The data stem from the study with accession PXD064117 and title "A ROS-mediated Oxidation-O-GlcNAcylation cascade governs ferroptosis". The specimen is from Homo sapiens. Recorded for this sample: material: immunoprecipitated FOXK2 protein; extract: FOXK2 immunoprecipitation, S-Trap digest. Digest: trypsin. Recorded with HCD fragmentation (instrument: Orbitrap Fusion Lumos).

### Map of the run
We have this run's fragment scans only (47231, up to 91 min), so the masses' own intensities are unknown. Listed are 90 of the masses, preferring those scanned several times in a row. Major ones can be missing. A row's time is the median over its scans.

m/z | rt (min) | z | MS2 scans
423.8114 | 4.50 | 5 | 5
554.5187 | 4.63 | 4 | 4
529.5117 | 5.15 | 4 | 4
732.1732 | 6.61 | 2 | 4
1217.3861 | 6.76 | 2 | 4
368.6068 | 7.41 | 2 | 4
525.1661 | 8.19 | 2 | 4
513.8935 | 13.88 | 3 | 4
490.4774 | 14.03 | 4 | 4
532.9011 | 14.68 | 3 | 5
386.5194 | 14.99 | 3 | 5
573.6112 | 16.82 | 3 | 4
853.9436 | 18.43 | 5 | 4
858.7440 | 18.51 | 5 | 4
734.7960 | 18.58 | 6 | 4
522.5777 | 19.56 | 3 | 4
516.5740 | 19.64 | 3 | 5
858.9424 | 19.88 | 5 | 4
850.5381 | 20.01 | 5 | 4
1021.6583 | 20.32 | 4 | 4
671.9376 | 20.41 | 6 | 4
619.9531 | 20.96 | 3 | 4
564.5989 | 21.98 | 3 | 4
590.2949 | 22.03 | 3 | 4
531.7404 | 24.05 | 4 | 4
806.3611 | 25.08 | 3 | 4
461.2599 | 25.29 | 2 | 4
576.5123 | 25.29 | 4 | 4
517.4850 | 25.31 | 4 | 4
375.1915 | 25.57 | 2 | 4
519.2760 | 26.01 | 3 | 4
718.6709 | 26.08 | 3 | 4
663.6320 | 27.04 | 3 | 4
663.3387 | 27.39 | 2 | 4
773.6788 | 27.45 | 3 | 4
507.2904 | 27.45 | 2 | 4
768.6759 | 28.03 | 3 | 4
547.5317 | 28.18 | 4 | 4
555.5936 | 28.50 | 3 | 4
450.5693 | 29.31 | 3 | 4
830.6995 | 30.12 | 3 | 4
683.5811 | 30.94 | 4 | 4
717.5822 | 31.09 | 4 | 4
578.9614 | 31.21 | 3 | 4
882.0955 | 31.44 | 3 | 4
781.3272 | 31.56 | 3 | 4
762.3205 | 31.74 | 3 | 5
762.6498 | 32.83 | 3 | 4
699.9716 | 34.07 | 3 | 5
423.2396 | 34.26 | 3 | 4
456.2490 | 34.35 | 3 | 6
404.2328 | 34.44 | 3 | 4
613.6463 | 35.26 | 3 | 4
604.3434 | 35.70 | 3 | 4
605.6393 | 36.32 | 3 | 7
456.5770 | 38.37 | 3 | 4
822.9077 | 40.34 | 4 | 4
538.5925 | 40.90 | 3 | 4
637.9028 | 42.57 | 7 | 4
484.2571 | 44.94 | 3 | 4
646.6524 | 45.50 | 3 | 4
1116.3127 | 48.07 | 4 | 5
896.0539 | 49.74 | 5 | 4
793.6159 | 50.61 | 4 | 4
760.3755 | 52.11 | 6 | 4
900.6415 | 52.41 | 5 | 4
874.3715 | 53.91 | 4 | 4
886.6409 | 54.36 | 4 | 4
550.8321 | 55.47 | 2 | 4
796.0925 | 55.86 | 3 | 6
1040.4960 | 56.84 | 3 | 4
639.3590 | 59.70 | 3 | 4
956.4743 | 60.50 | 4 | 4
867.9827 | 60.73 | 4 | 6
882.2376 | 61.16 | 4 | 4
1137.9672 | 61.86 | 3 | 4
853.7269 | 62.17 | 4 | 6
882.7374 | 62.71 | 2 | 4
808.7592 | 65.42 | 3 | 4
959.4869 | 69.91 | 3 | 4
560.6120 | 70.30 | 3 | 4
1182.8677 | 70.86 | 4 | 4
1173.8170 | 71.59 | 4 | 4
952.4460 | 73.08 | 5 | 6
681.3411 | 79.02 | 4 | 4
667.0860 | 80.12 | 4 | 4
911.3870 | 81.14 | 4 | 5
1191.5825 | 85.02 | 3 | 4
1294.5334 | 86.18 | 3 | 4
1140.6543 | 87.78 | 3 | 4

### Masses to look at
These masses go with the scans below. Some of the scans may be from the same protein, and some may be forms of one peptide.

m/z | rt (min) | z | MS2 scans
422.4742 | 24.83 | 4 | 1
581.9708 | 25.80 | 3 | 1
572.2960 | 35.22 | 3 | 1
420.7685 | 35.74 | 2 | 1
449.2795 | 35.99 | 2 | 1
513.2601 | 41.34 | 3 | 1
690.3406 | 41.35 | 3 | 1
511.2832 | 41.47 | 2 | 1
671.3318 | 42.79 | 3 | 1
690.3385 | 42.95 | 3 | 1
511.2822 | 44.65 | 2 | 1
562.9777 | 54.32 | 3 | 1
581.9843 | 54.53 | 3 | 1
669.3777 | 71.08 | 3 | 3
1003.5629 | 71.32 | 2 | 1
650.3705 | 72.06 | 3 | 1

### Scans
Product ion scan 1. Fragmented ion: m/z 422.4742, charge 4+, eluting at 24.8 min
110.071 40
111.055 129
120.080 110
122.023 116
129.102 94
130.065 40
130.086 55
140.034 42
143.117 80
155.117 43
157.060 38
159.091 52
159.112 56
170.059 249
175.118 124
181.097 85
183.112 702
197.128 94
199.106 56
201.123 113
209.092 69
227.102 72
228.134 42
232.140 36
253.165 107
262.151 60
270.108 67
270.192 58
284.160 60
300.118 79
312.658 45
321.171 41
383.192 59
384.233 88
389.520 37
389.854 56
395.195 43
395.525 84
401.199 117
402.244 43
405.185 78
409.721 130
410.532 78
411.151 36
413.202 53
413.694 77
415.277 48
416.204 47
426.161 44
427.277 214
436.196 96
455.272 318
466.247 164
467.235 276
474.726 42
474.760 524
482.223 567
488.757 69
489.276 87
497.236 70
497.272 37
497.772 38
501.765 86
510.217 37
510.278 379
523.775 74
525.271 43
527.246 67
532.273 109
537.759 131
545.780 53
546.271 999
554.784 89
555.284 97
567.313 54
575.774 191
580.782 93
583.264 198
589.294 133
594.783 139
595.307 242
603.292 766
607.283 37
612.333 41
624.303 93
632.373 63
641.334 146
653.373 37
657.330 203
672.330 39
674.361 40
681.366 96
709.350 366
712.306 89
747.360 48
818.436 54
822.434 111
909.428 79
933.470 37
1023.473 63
Explained peaks: 632.37 = y5, 818.44 = y7, 409.72 = y7++, 933.47 = y8, 467.24 = y8++, 523.78 = y9++, 709.35 = y12++, 525.27 = y13+++, 270.19 = b2, 641.33 = b5, 321.17 = b5++, 129.10 = y1-H2O, 130.09 = y1-NH3, 253.17 = b2-NH3, 624.30 = b5-NH3, 312.66 = b5-NH3++
Best candidate: LRQQDLDGELRSEK
Chance of being right: 90%
Source protein: Cell division cycle 5-like protein (CDC5L, Q99459)

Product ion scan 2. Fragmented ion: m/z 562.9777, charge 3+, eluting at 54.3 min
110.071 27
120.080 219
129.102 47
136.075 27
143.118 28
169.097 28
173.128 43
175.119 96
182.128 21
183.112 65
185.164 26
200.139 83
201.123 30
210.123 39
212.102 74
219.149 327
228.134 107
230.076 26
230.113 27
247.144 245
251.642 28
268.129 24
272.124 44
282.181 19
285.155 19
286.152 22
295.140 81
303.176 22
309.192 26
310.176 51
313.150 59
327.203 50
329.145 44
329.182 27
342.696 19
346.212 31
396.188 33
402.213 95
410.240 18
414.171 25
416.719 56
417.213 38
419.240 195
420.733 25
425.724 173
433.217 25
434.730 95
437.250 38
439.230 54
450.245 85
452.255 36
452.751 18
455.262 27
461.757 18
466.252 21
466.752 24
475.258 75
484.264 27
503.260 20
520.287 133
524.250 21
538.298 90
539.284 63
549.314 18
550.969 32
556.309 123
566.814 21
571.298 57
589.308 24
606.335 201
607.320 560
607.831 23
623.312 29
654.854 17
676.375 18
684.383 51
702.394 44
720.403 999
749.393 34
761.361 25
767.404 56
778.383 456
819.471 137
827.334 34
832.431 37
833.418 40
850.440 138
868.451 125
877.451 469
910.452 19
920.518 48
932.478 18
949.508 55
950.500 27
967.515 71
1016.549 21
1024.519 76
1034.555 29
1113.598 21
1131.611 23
Explained peaks: 175.12 = y1, 419.24 = y3, 210.12 = y3++, 520.29 = y4, 607.32 = y5, 720.40 = y6, 819.47 = y7, 410.24 = y7++, 920.52 = y8, 1034.56 = y9, 1131.61 = y10, 228.13 = b2, 327.20 = b3, 455.26 = b4, 556.31 = b5, 767.40 = b7, 868.45 = b8, 967.52 = b9, 402.21 = y3-NH3, 503.26 = y4-NH3, 251.64 = y4-H2O++, 589.31 = y5-H2O, 702.39 = y6-H2O, 452.26 = y8-NH3++, 1016.55 = y9-H2O, 1113.60 = y10-H2O, 607.83 = y11-H2O++, 309.19 = b3-H2O, 310.18 = b3-NH3, 437.25 = b4-H2O, 538.30 = b5-H2O, 539.28 = b5-NH3, 749.39 = b7-H2O, 850.44 = b8-H2O, 949.51 = b9-H2O, 950.50 = b9-NH3, 200.14 = a2, 173.13 = internal-TV-CO, 183.11 = internal-TV-H2O, 201.12 = internal-TV, 212.10 = internal-PN, 230.11 = internal-QT, 295.14 = internal-TPN-H2O, 313.15 = internal-TPN, 329.18 = internal-VQT, 120.08 = imm F
Best candidate: QVVQTPNTVLSTPFR
Chance of being right: 99%
Source protein: Cell division cycle 5-like protein (CDC5L, Q99459)

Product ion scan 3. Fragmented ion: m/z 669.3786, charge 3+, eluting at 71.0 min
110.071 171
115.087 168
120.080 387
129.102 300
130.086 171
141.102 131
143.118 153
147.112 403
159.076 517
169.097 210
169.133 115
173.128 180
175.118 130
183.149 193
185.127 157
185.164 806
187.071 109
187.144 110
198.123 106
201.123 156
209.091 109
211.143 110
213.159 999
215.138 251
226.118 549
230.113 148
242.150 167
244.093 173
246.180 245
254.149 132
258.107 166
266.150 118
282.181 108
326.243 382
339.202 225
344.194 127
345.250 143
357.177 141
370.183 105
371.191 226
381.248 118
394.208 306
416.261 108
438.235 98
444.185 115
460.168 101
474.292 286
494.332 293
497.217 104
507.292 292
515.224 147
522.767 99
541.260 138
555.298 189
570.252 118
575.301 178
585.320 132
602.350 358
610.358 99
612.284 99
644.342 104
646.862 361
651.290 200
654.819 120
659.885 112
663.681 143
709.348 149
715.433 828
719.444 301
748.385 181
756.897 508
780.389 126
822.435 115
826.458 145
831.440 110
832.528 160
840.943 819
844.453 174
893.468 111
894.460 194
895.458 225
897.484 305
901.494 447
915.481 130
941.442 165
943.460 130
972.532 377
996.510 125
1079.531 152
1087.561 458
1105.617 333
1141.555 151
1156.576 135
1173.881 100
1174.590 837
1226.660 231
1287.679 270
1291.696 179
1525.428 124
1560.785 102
Explained peaks: 147.11 = y1, 246.18 = y2, 345.25 = y3, 173.13 = y3++, 474.29 = y4, 602.35 = y5, 715.43 = y6, 901.49 = y7, 972.53 = y8, 1087.56 = y9, 1174.59 = y10, 1287.68 = y11, 644.34 = y11++, 756.90 = y13++, 840.94 = y15++, 897.48 = y16++, 213.16 = b2, 326.24 = b3, 494.33 = b5, 719.44 = b7, 832.53 = b8, 1105.62 = b11, 1291.70 = b12, 129.10 = y1-H2O, 130.09 = y1-NH3, 585.32 = y5-NH3, 1156.58 = y10-H2O, 748.39 = y13-NH3++, 185.16 = a2, 141.10 = internal-PA-CO, 159.08 = internal-DA-CO, 169.10 = internal-PA, 183.15 = internal-LP-CO, 187.07 = internal-DA, 198.12 = internal-PQ-CO, 201.12 = internal-IS, 211.14 = internal-LP, 226.12 = internal-PQ, 230.11 = internal-AE[Carbamidomethyl]-CO, 242.15 = internal-QI, 258.11 = internal-AE[Carbamidomethyl], 266.15 = internal-PAP, 282.18 = internal-LPA, 339.20 = internal-PQI, 357.18 = internal-QEV, 371.19 = internal-AE[Carbamidomethyl]L, 381.25 = internal-VLPA, 394.21 = internal-PAPQ, 460.17 = internal-SDAE[Carbamidomethyl], 507.29 = internal-PAPQI, 541.26 = internal-PQISD
Best candidate: LVLPAPQISDAE[Carbamidomethyl]LQEVVK
Chance of being right: 90%
Source protein: Cell division cycle 5-like protein (CDC5L, Q99459)

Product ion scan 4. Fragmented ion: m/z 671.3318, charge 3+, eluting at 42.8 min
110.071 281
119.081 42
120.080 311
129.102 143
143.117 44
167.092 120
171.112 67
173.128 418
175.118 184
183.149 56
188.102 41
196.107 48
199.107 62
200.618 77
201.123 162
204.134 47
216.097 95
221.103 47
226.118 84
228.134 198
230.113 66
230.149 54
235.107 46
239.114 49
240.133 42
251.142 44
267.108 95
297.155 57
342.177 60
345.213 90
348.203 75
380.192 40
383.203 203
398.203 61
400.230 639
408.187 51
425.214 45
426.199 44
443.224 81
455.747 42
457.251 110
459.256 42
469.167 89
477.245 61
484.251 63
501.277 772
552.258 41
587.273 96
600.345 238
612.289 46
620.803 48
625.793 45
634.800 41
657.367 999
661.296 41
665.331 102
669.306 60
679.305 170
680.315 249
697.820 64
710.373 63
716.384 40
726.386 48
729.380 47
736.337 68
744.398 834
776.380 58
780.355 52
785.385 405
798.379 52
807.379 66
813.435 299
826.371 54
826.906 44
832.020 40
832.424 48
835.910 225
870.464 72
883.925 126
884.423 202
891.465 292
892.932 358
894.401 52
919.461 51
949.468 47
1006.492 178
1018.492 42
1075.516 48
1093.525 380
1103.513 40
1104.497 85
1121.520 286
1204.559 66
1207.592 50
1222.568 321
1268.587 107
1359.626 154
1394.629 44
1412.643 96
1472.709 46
Explained peaks: 175.12 = y1, 400.23 = y3, 200.62 = y3++, 501.28 = y4, 251.14 = y4++, 600.35 = y5, 657.37 = y6, 744.40 = y7, 891.47 = y8, 1093.53 = y10, 1222.57 = y11, 1359.63 = y12, 680.32 = y12++, 1472.71 = y13, 785.39 = y14++, 835.91 = y15++, 892.93 = y16++, 949.47 = y17++, 228.13 = b3, 342.18 = b4, 443.22 = b5, 919.46 = b9, 1006.49 = b10, 1121.52 = b11, 1268.59 = b12, 634.80 = b12++, 1412.64 = b14, 383.20 = y3-NH3, 484.25 = y4-NH3, 726.39 = y7-H2O, 1075.52 = y10-H2O, 1204.56 = y11-H2O, 776.38 = y14-H2O++, 826.91 = y15-H2O++, 883.93 = y16-H2O++, 884.42 = y16-NH3++, 425.21 = b5-H2O, 426.20 = b5-NH3, 1103.51 = b11-H2O, 1104.50 = b11-NH3, 552.26 = b11-H2O++, 625.79 = b12-H2O++, 669.31 = b13-H2O++, 1394.63 = b14-H2O, 697.82 = b14-H2O++, 665.33 = p-H2O+++, 143.12 = internal-GL-CO, 171.11 = internal-GL, 173.13 = internal-VT-CO, 188.10 = internal-NT-CO, 199.11 = internal-TP, 201.12 = internal-VT, 216.10 = internal-NT, 226.12 = internal-PQ, 235.11 = internal-FS, 239.11 = internal-HE-CO, 267.11 = internal-HE, 348.20 = internal-PLH, 380.19 = internal-LHE, 469.17 = internal-HESD, 477.25 = internal-PLHE, 679.31 = internal-PLHESD, 110.07 = imm H, 120.08 = imm F
Best candidate: GGLNTPLHESDFSGVTPQR
Chance of being right: 99%
Source protein: Cell division cycle 5-like protein (CDC5L, Q99459)

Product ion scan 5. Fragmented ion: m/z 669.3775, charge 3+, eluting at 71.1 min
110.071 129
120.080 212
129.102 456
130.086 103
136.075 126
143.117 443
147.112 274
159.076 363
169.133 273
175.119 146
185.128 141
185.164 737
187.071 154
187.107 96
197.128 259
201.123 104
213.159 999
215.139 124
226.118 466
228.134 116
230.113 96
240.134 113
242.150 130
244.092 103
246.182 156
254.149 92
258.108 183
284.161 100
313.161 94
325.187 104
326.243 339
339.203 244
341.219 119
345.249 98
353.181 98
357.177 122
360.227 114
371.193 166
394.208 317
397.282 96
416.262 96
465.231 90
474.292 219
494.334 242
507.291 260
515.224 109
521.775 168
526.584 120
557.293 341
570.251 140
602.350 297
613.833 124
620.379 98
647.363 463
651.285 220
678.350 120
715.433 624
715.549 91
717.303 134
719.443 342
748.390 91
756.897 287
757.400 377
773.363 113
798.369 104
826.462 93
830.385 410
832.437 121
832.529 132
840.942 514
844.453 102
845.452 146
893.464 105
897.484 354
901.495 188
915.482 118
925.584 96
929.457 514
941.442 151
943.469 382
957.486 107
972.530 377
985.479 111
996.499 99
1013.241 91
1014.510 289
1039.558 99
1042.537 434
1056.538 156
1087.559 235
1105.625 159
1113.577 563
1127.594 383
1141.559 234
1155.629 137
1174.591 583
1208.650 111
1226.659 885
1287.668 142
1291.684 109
Same precursor as scan 3 and at about the same time. Shared peaks include that scan's y7, y8, y9, y10, y11, y13++, y15++ and y16++.
Explained peaks: 147.11 = y1, 246.18 = y2, 345.25 = y3, 474.29 = y4, 602.35 = y5, 715.43 = y6, 901.50 = y7, 972.53 = y8, 1087.56 = y9, 1174.59 = y10, 1287.67 = y11, 756.90 = y13++, 840.94 = y15++, 897.48 = y16++, 213.16 = b2, 326.24 = b3, 494.33 = b5, 719.44 = b7, 832.53 = b8, 1105.63 = b11, 1291.68 = b12, 129.10 = y1-H2O, 130.09 = y1-NH3, 748.39 = y13-NH3++, 185.16 = a2, 339.20 = internal-PQI, 353.18 = internal-AE[Carbamidomethyl]L-H2O, 357.18 = internal-QEV, 371.19 = internal-AE[Carbamidomethyl]L, 394.21 = internal-PAPQ, 507.29 = internal-PAPQI, 757.40 = y13++ iso1
Best candidate: LVLPAPQISDAE[Carbamidomethyl]LQEVVK
Chance of being right: 90%
Source protein: Cell division cycle 5-like protein (CDC5L, Q99459)

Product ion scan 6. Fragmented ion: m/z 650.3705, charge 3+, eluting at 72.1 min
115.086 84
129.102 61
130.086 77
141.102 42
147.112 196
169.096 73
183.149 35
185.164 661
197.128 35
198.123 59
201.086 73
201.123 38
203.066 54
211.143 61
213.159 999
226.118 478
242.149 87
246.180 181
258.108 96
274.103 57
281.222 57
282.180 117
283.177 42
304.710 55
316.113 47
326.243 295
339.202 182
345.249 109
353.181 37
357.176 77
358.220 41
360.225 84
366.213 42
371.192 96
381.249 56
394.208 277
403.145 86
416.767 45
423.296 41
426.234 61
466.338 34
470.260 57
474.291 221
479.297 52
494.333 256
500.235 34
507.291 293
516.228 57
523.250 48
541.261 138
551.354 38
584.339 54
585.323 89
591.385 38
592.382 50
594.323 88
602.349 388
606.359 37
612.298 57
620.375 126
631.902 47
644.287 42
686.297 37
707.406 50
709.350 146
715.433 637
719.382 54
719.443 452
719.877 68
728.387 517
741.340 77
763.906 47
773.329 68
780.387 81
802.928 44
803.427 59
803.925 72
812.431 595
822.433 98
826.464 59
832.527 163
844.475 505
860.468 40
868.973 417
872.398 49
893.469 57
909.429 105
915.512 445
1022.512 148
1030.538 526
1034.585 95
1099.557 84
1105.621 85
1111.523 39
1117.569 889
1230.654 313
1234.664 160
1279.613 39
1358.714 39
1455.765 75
Relative to scan 5, the neutral mass is about 57.02 Da lighter. The peaks in common include scan 5's b8, b11, y1, y2, y3, y4, y5 and y6. Shifted by that mass: that scan's b12 to 1234.66, y7 to 844.48, y8 to 915.51, y9 to 1030.54, y10 to 1117.57.
Explained peaks: 147.11 = y1, 246.18 = y2, 345.25 = y3, 474.29 = y4, 602.35 = y5, 715.43 = y6, 358.22 = y6++, 844.48 = y7, 915.51 = y8, 1030.54 = y9, 1117.57 = y10, 1230.65 = y11, 1358.71 = y12, 1455.77 = y13, 728.39 = y13++, 763.91 = y14++, 812.43 = y15++, 868.97 = y16++, 213.16 = b2, 326.24 = b3, 423.30 = b4, 494.33 = b5, 591.39 = b6, 719.44 = b7, 832.53 = b8, 1034.59 = b10, 1105.62 = b11, 1234.66 = b12, 129.10 = y1-H2O, 130.09 = y1-NH3, 584.34 = y5-H2O, 585.32 = y5-NH3, 826.46 = y7-H2O, 1099.56 = y10-H2O, 719.38 = y13-H2O++, 719.88 = y13-NH3++, 803.43 = y15-H2O++, 803.93 = y15-NH3++, 860.47 = y16-NH3++, 185.16 = a2, 466.34 = a5, 141.10 = internal-PA-CO, 169.10 = internal-PA, 183.15 = internal-LP-CO, 198.12 = internal-PQ-CO, 201.09 = internal-AE, 201.12 = internal-IS, 203.07 = internal-SD, 211.14 = internal-LP, 226.12 = internal-PQ, 242.15 = internal-QI, 258.11 = internal-QE, 274.10 = internal-SDA, 282.18 = internal-LPA, 316.11 = internal-DAE, 339.20 = internal-PQI, 353.18 = internal-ELQ-H2O, 357.18 = internal-QEV, 371.19 = internal-ELQ, 381.25 = internal-VLPA, 394.21 = internal-PAPQ, 403.15 = internal-SDAE, 426.23 = internal-PQIS, 470.26 = internal-LQEV, 500.24 = internal-ELQE, 507.29 = internal-PAPQI, 541.26 = internal-PQISD, 594.32 = internal-PAPQIS, 612.30 = internal-PQISDA
Best candidate: LVLPAPQISDAELQEVVK
Chance of being right: 99%
Source protein: Cell division cycle 5-like protein (CDC5L, Q99459)

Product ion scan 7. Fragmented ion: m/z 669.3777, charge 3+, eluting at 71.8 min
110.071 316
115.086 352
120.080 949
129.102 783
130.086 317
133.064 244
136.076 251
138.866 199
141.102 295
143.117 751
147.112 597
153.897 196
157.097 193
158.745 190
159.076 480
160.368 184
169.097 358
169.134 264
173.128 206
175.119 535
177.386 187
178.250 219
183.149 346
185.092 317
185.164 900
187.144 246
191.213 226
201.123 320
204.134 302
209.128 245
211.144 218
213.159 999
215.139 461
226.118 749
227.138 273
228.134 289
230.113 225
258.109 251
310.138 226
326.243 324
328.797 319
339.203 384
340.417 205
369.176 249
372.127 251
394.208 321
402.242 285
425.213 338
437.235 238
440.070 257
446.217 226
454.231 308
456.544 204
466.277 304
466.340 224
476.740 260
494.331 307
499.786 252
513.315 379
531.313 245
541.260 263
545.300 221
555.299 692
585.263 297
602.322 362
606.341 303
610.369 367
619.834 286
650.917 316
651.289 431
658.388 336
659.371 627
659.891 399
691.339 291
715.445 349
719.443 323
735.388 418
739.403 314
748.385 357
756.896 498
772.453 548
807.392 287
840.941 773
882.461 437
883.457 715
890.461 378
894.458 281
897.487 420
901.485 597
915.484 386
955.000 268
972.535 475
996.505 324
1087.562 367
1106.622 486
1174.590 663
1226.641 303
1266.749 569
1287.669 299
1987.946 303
Same precursor as scan 5. A modification may sit on another residue here, which would move the fragments between the two sites. Shared peaks include scan 5's y1, y8, y9, y10, y11, y13++, y15++ and y16++.
Explained peaks: 147.11 = y1, 173.13 = y3++, 531.31 = y4, 659.37 = y5, 772.45 = y6, 972.54 = y8, 1087.56 = y9, 1174.59 = y10, 1287.67 = y11, 756.90 = y13++, 840.94 = y15++, 897.49 = y16++, 213.16 = b2, 326.24 = b3, 494.33 = b5, 719.44 = b7, 129.10 = y1-H2O, 130.09 = y1-NH3, 748.39 = y13-NH3++, 185.16 = a2, 466.34 = a5, 339.20 = internal-PQI, 394.21 = internal-PAPQ, 541.26 = internal-PQISD
Best candidate: LVLPAPQISDAELQE[Carbamidomethyl]VVK
Chance of being right: 85%
Source protein: Cell division cycle 5-like protein (CDC5L, Q99459)

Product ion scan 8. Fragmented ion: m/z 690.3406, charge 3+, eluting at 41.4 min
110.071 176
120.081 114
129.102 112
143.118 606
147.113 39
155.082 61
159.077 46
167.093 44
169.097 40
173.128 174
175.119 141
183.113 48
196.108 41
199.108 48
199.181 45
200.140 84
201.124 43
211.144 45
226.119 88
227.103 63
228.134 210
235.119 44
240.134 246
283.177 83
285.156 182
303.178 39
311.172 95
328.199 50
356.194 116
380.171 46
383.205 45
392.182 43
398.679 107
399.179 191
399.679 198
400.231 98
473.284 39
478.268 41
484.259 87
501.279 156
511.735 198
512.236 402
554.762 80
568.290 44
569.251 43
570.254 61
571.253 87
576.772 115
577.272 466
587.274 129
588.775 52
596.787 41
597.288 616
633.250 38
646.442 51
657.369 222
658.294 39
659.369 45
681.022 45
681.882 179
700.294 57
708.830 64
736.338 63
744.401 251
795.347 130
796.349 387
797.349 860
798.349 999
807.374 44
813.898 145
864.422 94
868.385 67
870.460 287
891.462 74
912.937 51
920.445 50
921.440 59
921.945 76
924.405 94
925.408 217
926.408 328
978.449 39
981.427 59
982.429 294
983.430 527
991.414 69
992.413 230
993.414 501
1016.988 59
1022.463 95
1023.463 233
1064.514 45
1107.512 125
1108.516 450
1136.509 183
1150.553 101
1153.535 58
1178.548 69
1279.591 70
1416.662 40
Compared with scan 4, the neutral mass is about 57.03 Da heavier. The peaks in common include that scan's b3, y1, y3, y4, y6, y7 and y8. Moved by the same mass, divided by the ion's charge: that scan's b11 to 1178.55, y10 to 1150.55, y11 to 1279.59, y12 to 1416.66, y12++ to 708.83.
Explained peaks: 175.12 = y1, 303.18 = y2, 400.23 = y3, 501.28 = y4, 657.37 = y6, 744.40 = y7, 891.46 = y8, 1150.55 = y10, 1279.59 = y11, 1416.66 = y12, 708.83 = y12++, 813.90 = y14++, 864.42 = y15++, 921.44 = y16++, 228.13 = b3, 1178.55 = b11, 383.21 = y3-NH3, 912.94 = y16-NH3++, 200.14 = a3, 110.07 = imm H, 120.08 = imm F, 921.95 = y16++ iso1
Best candidate: GGLNTPLHESD[Carbamidomethyl]FSGVTPQR
Chance of being right: 70%
Source protein: Cell division cycle 5-like protein (CDC5L, Q99459), if the peptide is right

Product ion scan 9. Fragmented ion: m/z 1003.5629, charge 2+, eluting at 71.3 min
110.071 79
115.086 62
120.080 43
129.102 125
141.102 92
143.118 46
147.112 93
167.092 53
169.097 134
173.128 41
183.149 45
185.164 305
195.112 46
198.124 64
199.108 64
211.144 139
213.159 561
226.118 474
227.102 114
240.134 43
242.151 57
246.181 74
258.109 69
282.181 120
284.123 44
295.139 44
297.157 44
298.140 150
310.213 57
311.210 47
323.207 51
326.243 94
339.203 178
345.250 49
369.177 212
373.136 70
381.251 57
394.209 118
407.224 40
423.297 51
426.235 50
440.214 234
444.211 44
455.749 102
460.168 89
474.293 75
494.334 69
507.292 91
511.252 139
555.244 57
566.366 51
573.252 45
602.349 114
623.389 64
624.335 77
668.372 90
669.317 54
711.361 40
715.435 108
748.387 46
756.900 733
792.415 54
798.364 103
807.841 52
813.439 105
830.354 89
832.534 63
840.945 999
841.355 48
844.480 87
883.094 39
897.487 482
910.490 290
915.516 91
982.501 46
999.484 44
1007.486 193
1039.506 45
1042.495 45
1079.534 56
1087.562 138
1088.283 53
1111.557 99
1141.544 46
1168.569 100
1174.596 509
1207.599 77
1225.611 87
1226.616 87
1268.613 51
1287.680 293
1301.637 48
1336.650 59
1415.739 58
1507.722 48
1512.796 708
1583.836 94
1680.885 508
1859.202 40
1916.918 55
Same neutral mass as scan 7, in a different charge state. A modification may sit on another residue here, which would move the fragments between the two sites. The peaks in common include that scan's b5, y1, y9, y10, y11, y13++, y15++ and y16++.
Explained peaks: 147.11 = y1, 246.18 = y2, 345.25 = y3, 474.29 = y4, 602.35 = y5, 715.44 = y6, 844.48 = y7, 915.52 = y8, 1087.56 = y9, 1174.60 = y10, 1287.68 = y11, 1415.74 = y12, 1512.80 = y13, 756.90 = y13++, 1583.84 = y14, 792.42 = y14++, 1680.89 = y15, 840.95 = y15++, 897.49 = y16++, 213.16 = b2, 326.24 = b3, 423.30 = b4, 494.33 = b5, 832.53 = b8, 129.10 = y1-H2O, 748.39 = y13-NH3++, 185.16 = a2, 141.10 = internal-PA-CO, 169.10 = internal-PA, 183.15 = internal-LP-CO, 198.12 = internal-PQ-CO, 211.14 = internal-LP, 226.12 = internal-PQ, 242.15 = internal-QI, 258.11 = internal-QE, 282.18 = internal-LPA, 297.16 = internal-APQ, 310.21 = internal-VLP, 339.20 = internal-PQI, 373.14 = internal-D[Carbamidomethyl]AE, 381.25 = internal-VLPA, 394.21 = internal-PAPQ, 426.24 = internal-PQIS, 444.21 = internal-ISD[Carbamidomethyl]A, 460.17 = internal-SD[Carbamidomethyl]AE, 507.29 = internal-PAPQI, 669.32 = internal-PQISD[Carbamidomethyl]A
Best candidate: LVLPAPQISD[Carbamidomethyl]AELQEVVK
Chance of being right: 90%
Source protein: Cell division cycle 5-like protein (CDC5L, Q99459)

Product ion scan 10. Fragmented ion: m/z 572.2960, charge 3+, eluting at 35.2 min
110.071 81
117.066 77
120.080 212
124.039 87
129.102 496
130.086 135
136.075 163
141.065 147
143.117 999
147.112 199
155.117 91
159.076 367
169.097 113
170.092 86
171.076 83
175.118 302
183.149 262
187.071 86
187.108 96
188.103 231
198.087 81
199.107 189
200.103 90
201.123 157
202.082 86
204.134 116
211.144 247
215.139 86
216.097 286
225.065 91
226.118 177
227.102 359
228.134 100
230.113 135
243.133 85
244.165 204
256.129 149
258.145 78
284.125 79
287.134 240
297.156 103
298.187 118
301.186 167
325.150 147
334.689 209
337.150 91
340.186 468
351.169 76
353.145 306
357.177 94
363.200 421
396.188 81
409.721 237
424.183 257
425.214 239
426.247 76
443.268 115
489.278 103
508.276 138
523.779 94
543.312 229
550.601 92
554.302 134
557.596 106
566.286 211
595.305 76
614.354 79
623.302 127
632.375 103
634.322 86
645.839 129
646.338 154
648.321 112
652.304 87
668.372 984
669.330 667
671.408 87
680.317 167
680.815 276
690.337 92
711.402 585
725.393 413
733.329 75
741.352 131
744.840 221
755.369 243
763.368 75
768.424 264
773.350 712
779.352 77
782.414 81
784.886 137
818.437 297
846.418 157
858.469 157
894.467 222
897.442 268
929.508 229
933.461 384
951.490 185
Relative to scan 1, the neutral mass is about 28.00 Da heavier. Shared peaks include scan 1's y5, y7, y7++, y8 and y9++. Moved by the same mass: that scan's b2 to 298.19, b5 to 669.33.
Explained peaks: 147.11 = y1, 632.38 = y5, 818.44 = y7, 409.72 = y7++, 933.46 = y8, 523.78 = y9++, 298.19 = b2, 426.25 = b3, 554.30 = b4, 669.33 = b5, 782.41 = b6, 897.44 = b7, 784.89 = b13++, 129.10 = y1-H2O, 130.09 = y1-NH3, 258.15 = y2-H2O, 652.30 = b5-NH3, 566.29 = p-H2O+++
Best candidate: [Formyl]-LRQQDLDGELRSEK
Chance of being right: 75%
Source protein: Cell division cycle 5-like protein (CDC5L, Q99459), if the peptide is right

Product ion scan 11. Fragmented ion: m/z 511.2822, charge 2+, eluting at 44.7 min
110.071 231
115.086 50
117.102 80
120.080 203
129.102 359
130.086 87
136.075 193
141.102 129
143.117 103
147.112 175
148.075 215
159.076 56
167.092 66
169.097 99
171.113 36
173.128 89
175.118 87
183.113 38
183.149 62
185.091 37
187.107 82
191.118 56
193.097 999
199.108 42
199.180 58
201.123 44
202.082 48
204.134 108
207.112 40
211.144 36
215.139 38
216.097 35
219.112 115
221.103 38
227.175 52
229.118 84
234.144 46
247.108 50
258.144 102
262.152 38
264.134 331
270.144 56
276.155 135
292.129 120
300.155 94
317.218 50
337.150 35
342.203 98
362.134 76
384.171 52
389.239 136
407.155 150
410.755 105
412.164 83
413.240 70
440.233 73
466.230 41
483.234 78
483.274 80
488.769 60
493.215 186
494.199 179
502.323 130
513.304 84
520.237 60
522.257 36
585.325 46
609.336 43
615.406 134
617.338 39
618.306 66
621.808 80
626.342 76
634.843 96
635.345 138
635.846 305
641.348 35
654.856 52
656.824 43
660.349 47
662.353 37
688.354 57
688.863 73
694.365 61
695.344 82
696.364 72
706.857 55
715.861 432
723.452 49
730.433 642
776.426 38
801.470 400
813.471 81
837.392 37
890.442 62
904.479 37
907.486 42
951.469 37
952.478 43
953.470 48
Explained peaks: 147.11 = y1, 276.16 = y2, 389.24 = y3, 502.32 = y4, 615.41 = y5, 730.43 = y6, 801.47 = y7, 292.13 = b2, 407.16 = b3, 520.24 = b4, 129.10 = y1-H2O, 130.09 = y1-NH3, 258.14 = y2-H2O, 193.10 = a1, 264.13 = a2, 300.16 = internal-ADL, 342.20 = internal-DLL, 413.24 = internal-ADLL, 136.08 = imm Y
Best candidate: [Carbamidomethyl]-YADLLLEK
Chance of being right: 85%
Source protein: Cell division cycle 5-like protein (CDC5L, Q99459)

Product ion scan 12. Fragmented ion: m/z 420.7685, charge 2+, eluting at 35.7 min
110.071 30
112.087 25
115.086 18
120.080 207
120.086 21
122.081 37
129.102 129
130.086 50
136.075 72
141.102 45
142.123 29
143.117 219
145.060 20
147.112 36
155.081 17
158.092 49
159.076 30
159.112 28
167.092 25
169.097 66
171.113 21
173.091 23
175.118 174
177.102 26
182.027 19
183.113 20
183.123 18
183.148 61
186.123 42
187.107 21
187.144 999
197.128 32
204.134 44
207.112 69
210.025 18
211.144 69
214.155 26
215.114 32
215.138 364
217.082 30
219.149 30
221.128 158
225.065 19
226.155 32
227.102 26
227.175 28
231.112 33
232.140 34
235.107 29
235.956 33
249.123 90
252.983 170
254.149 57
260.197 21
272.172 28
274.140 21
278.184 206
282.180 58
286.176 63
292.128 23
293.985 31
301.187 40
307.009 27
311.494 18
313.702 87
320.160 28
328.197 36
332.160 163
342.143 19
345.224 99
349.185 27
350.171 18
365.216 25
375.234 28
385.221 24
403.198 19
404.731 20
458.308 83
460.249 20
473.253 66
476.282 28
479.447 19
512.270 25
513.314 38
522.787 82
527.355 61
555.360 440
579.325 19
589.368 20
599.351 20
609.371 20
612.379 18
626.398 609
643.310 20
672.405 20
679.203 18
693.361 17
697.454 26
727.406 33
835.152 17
Explained peaks: 175.12 = y1, 232.14 = y2, 345.22 = y3, 458.31 = y4, 555.36 = y5, 278.18 = y5++, 626.40 = y6, 313.70 = y6++, 215.14 = b2, 286.18 = b3, 158.09 = y1-NH3, 215.11 = y2-NH3, 328.20 = y3-NH3, 609.37 = y6-NH3, 197.13 = b2-H2O, 365.22 = b4-H2O, 187.14 = a2, 141.10 = internal-AP-CO, 143.12 = internal-IG-CO, 169.10 = internal-AP, 171.11 = internal-IG, 183.15 = internal-PI-CO, 211.14 = internal-PI, 227.18 = internal-II, 282.18 = internal-IAP, 112.09 = imm R-NH3
Best candidate: TIAPIIGR
Chance of being right: 99%
Source protein: Cell division cycle 5-like protein (CDC5L, Q99459)

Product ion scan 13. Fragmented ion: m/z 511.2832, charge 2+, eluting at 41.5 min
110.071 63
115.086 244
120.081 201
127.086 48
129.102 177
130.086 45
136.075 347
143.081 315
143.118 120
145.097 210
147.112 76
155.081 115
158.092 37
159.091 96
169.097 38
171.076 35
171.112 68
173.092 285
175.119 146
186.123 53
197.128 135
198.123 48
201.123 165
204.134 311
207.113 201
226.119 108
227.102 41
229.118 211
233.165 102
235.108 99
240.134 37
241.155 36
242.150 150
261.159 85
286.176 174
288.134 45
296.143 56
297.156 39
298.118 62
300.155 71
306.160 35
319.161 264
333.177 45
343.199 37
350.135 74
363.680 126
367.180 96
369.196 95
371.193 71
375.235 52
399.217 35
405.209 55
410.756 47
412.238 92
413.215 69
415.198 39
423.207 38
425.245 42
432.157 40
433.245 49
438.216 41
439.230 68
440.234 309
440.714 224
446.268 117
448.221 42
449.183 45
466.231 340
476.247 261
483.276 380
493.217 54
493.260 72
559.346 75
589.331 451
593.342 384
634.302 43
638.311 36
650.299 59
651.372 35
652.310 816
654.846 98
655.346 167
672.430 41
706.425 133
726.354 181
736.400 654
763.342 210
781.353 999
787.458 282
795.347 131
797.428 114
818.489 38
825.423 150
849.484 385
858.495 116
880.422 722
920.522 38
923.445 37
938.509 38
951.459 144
Explained peaks: 175.12 = y1, 405.21 = y3, 476.25 = y4, 589.33 = y5, 736.40 = y6, 849.48 = y7, 425.25 = y7++, 920.52 = y8, 173.09 = b2, 286.18 = b3, 433.25 = b4, 158.09 = y1-NH3, 155.08 = b2-H2O, 145.10 = a2, 120.08 = imm F
Best candidate: TALFLATER
Chance of being right: 85%

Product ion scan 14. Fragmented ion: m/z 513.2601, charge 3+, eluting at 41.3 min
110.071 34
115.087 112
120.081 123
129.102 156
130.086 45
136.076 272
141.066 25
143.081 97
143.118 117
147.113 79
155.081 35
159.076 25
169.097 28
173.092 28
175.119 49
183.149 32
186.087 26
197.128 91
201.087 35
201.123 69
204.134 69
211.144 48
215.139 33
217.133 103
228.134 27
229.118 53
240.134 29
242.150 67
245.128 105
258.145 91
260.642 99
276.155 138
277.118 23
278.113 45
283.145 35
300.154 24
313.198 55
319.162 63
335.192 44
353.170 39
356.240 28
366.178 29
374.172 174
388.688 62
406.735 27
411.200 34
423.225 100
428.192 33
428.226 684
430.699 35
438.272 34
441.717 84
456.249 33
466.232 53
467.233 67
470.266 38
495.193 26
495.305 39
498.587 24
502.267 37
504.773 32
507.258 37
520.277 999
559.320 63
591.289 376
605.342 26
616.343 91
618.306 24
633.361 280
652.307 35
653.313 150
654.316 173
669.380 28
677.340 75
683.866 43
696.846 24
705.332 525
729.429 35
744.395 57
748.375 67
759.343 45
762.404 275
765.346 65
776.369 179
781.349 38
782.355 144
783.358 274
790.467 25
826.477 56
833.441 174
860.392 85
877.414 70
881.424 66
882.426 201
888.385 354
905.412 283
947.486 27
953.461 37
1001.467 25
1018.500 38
Explained peaks: 147.11 = y1, 276.16 = y2, 423.23 = y3, 520.28 = y4, 260.64 = y4++, 633.36 = y5, 762.40 = y6, 833.44 = y7, 947.49 = y8, 313.20 = b3, 428.23 = b4, 591.29 = b5, 705.33 = b6, 353.17 = b6++, 776.37 = b7, 388.69 = b7++, 905.41 = b8, 1018.50 = b9, 129.10 = y1-H2O, 130.09 = y1-NH3, 258.15 = y2-H2O, 502.27 = y4-H2O, 744.40 = y6-H2O, 654.32 = y11-NH3++, 411.20 = b4-NH3, 759.34 = b7-NH3, 888.39 = b8-NH3, 1001.47 = b9-NH3, 677.34 = a6, 748.38 = a7, 877.41 = a8, 507.26 = p-H2O+++, 173.09 = internal-AE-CO, 183.15 = internal-IP-CO, 186.09 = internal-NA, 201.09 = internal-AE, 211.14 = internal-IP, 217.13 = internal-PF-CO, 245.13 = internal-PF, 277.12 = internal-FE, 278.11 = internal-YN, 374.17 = internal-PFE, 120.08 = imm F, 136.08 = imm Y
Best candidate: RGVDYNAEIPFEK
Chance of being right: 99%
Source protein: Cell division cycle 5-like protein (CDC5L, Q99459)

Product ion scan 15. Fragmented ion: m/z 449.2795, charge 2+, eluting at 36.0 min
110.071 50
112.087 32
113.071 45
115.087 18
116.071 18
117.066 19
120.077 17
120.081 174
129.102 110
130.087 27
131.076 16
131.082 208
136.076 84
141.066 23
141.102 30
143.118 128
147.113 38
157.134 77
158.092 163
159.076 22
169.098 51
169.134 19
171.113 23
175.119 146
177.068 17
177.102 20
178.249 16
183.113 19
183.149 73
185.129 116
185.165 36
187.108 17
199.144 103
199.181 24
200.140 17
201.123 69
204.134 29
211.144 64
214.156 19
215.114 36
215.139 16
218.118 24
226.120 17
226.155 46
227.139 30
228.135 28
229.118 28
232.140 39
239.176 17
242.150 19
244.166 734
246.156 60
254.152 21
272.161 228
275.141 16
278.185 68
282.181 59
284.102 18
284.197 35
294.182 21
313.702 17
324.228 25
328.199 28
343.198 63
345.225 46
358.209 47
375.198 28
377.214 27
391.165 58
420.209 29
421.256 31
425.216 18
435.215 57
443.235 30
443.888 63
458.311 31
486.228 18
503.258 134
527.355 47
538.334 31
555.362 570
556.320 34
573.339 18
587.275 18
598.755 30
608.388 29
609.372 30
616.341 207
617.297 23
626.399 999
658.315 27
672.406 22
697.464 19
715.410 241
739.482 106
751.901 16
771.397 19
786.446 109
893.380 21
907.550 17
Compared with scan 12, this peptide measures about 57.02 Da heavier. Recurring here: scan 12's y1, y2, y3, y4, y5, y5++, y6 and y6++. Moved by the same mass: that scan's b2 to 272.16, b3 to 343.20.
Explained peaks: 175.12 = y1, 232.14 = y2, 345.23 = y3, 458.31 = y4, 555.36 = y5, 278.19 = y5++, 626.40 = y6, 313.70 = y6++, 739.48 = y7, 159.08 = b1, 272.16 = b2, 343.20 = b3, 158.09 = y1-NH3, 215.11 = y2-NH3, 328.20 = y3-NH3, 538.33 = y5-NH3, 609.37 = y6-NH3, 254.15 = b2-H2O, 131.08 = a1, 244.17 = a2, 141.10 = internal-AP-CO, 143.12 = internal-IG-CO, 157.13 = internal-IA-CO, 169.10 = internal-AP, 171.11 = internal-IG, 183.15 = internal-PI-CO, 185.13 = internal-IA, 211.14 = internal-PI, 282.18 = internal-IAP, 284.20 = internal-IIG, 324.23 = internal-PII, 112.09 = imm R-NH3
Best candidate: [Carbamidomethyl]-TIAPIIGR
Chance of being right: 80%
Source protein: Cell division cycle 5-like protein (CDC5L, Q99459), if the peptide is right

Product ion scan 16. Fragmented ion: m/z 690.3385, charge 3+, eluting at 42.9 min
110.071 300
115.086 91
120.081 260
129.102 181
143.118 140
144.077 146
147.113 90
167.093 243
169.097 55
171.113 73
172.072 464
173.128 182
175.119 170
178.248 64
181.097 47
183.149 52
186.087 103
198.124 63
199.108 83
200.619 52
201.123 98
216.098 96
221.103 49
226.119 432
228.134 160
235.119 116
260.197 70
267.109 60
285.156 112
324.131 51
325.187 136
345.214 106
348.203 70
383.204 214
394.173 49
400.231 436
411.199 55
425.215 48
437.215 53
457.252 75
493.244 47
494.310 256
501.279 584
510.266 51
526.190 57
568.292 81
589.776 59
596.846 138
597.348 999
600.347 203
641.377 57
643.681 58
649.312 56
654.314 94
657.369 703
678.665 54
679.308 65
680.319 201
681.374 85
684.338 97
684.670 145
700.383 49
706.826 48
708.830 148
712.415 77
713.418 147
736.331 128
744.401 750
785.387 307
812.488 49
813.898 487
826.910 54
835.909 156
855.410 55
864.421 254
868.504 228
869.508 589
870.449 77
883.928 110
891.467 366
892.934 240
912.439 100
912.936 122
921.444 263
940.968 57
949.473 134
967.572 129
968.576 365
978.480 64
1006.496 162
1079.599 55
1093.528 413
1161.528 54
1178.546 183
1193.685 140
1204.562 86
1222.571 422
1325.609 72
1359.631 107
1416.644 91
Explained peaks: 175.12 = y1, 400.23 = y3, 200.62 = y3++, 501.28 = y4, 600.35 = y5, 657.37 = y6, 744.40 = y7, 891.47 = y8, 1006.50 = y9, 1093.53 = y10, 1222.57 = y11, 1416.64 = y12, 708.83 = y12++, 813.90 = y14++, 864.42 = y15++, 921.44 = y16++, 228.13 = b3, 1178.55 = b11, 589.78 = b11++, 1325.61 = b12, 706.83 = b13++, 883.93 = b17++, 383.20 = y3-NH3, 1204.56 = y11-H2O, 855.41 = y15-H2O++, 912.44 = y16-H2O++, 912.94 = y16-NH3++, 425.22 = b5-H2O, 1161.53 = b11-NH3, 684.34 = p-H2O+++, 684.67 = p-NH3+++, 143.12 = internal-GL-CO, 171.11 = internal-GL, 173.13 = internal-VT-CO, 181.10 = internal-TP-H2O, 198.12 = internal-PQ-CO, 199.11 = internal-TP, 201.12 = internal-VT, 216.10 = internal-NT, 226.12 = internal-PQ, 285.16 = internal-GLN, 324.13 = internal-H[Carbamidomethyl]E, 437.22 = internal-LH[Carbamidomethyl]E, 526.19 = internal-H[Carbamidomethyl]ESD, 736.33 = internal-PLH[Carbamidomethyl]ESD, 110.07 = imm H, 120.08 = imm F
Best candidate: GGLNTPLH[Carbamidomethyl]ESDFSGVTPQR
Chance of being right: 45%
Also possible: [Carbamidomethyl]-GGLNTPLHESDFSGVTPQR, probability 20%
Source protein: Cell division cycle 5-like protein (CDC5L, Q99459), if the peptide is right

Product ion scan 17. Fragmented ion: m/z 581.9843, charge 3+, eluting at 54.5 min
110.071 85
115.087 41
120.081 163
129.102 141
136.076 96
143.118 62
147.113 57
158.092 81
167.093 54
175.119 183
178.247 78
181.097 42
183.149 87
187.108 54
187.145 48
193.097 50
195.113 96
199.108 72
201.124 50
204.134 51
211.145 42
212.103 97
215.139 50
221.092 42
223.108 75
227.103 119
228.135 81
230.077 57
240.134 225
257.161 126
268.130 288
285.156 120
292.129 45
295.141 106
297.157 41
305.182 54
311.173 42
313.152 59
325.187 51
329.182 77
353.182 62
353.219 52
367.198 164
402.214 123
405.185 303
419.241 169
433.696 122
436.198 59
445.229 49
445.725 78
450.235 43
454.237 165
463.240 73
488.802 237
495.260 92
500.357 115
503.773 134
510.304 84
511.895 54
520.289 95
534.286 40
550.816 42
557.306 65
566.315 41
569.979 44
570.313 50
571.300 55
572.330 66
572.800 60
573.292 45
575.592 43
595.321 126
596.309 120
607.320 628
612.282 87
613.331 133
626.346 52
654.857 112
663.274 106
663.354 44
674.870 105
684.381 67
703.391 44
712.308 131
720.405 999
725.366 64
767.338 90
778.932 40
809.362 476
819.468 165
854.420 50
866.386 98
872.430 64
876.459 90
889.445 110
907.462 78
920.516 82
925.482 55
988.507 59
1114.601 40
Explained peaks: 175.12 = y1, 419.24 = y3, 520.29 = y4, 607.32 = y5, 720.41 = y6, 819.47 = y7, 920.52 = y8, 566.32 = y10++, 285.16 = b2, 613.33 = b5, 925.48 = b8, 402.21 = y3-NH3, 557.31 = y10-H2O++, 268.13 = b2-NH3, 367.20 = b3-NH3, 495.26 = b4-NH3, 595.32 = b5-H2O, 596.31 = b5-NH3, 907.46 = b8-H2O, 158.09 = a1, 257.16 = a2, 295.14 = internal-TPN-H2O, 311.17 = internal-VQT-H2O, 313.15 = internal-TPN, 329.18 = internal-VQT, 120.08 = imm F
Best candidate: [Carbamidomethyl]-QVVQTPNTVLSTPFR
Chance of being right: 45%
Source protein: Cell division cycle 5-like protein (CDC5L, Q99459), if the peptide is right

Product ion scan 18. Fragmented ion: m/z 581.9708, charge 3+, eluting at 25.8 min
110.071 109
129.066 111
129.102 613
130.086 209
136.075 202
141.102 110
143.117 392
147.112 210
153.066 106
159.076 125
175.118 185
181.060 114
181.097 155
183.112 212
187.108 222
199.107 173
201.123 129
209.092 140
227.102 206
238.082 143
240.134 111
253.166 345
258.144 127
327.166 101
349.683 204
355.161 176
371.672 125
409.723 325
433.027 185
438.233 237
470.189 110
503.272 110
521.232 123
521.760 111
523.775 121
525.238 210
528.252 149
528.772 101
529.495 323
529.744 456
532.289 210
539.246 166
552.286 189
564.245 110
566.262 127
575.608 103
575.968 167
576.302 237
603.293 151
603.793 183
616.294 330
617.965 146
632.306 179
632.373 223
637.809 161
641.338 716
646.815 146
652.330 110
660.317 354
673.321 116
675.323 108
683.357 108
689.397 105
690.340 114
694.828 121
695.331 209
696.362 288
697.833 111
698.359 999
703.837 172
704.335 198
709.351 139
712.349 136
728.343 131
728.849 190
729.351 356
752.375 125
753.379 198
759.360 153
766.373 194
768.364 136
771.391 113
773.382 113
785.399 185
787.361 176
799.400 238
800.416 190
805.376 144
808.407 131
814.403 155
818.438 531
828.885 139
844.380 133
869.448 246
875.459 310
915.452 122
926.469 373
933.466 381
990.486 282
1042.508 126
Explained peaks: 147.11 = y1, 632.37 = y5, 818.44 = y7, 409.72 = y7++, 933.47 = y8, 523.78 = y9++, 698.36 = b5, 349.68 = b5++, 926.47 = b7, 799.40 = b13++, 129.10 = y1-H2O, 130.09 = y1-NH3, 258.14 = y2-H2O, 915.45 = y8-H2O, 728.85 = y12-H2O++, 729.35 = y12-NH3++, 253.17 = b2-NH3, 575.97 = p-H2O+++, 576.30 = p-NH3+++
Best candidate: LRQQD[Carbamidomethyl]LDGELRSEK
Chance of being right: 45%
Also possible: LRQQDLDGELRSE[Carbamidomethyl]K, probability 10%; LRQQDLDGE[Carbamidomethyl]LRSEK, probability 5%; [Carbamidomethyl]-LRQQDLDGELRSEK, probability 5%
Source protein: Cell division cycle 5-like protein (CDC5L, Q99459), if the peptide is right

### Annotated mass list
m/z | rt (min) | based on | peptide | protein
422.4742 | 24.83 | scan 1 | LRQQDLDGELRSEK | CDC5L
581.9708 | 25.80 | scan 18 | LRQQD[Carbamidomethyl]LDGELRSEK (only a guess) | CDC5L, if the peptide is right
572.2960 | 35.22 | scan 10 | [Formyl]-LRQQDLDGELRSEK (uncertain) | CDC5L, if the peptide is right
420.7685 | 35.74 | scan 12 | TIAPIIGR | CDC5L
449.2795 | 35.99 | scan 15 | [Carbamidomethyl]-TIAPIIGR (uncertain) | CDC5L, if the peptide is right
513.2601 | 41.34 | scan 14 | RGVDYNAEIPFEK | CDC5L
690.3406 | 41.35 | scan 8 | GGLNTPLHESD[Carbamidomethyl]FSGVTPQR (uncertain) | CDC5L, if the peptide is right
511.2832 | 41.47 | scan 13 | TALFLATER | -
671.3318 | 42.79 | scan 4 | GGLNTPLHESDFSGVTPQR | CDC5L
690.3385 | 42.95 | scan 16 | GGLNTPLH[Carbamidomethyl]ESDFSGVTPQR (only a guess) | CDC5L, if the peptide is right
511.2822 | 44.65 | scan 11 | [Carbamidomethyl]-YADLLLEK | CDC5L
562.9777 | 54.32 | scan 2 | QVVQTPNTVLSTPFR | CDC5L
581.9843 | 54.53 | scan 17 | [Carbamidomethyl]-QVVQTPNTVLSTPFR (only a guess) | CDC5L, if the peptide is right
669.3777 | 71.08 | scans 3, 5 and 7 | LVLPAPQISDAE[Carbamidomethyl]LQEVVK | CDC5L
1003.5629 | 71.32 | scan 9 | LVLPAPQISD[Carbamidomethyl]AELQEVVK | CDC5L
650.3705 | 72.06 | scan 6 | LVLPAPQISDAELQEVVK | CDC5L

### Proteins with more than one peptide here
- Scans 1, 2, 3, 4, 5, 6, 7, 9, 11, 12 and 14: 7 peptides of Cell division cycle 5-like protein (CDC5L, Q99459). These scans cover residues 84-91, 206-218, 242-255, 295-312, 381-414 and 788-795 of its 802 residues. Scans 8, 10, 15, 16, 17 and 18 may belong here too.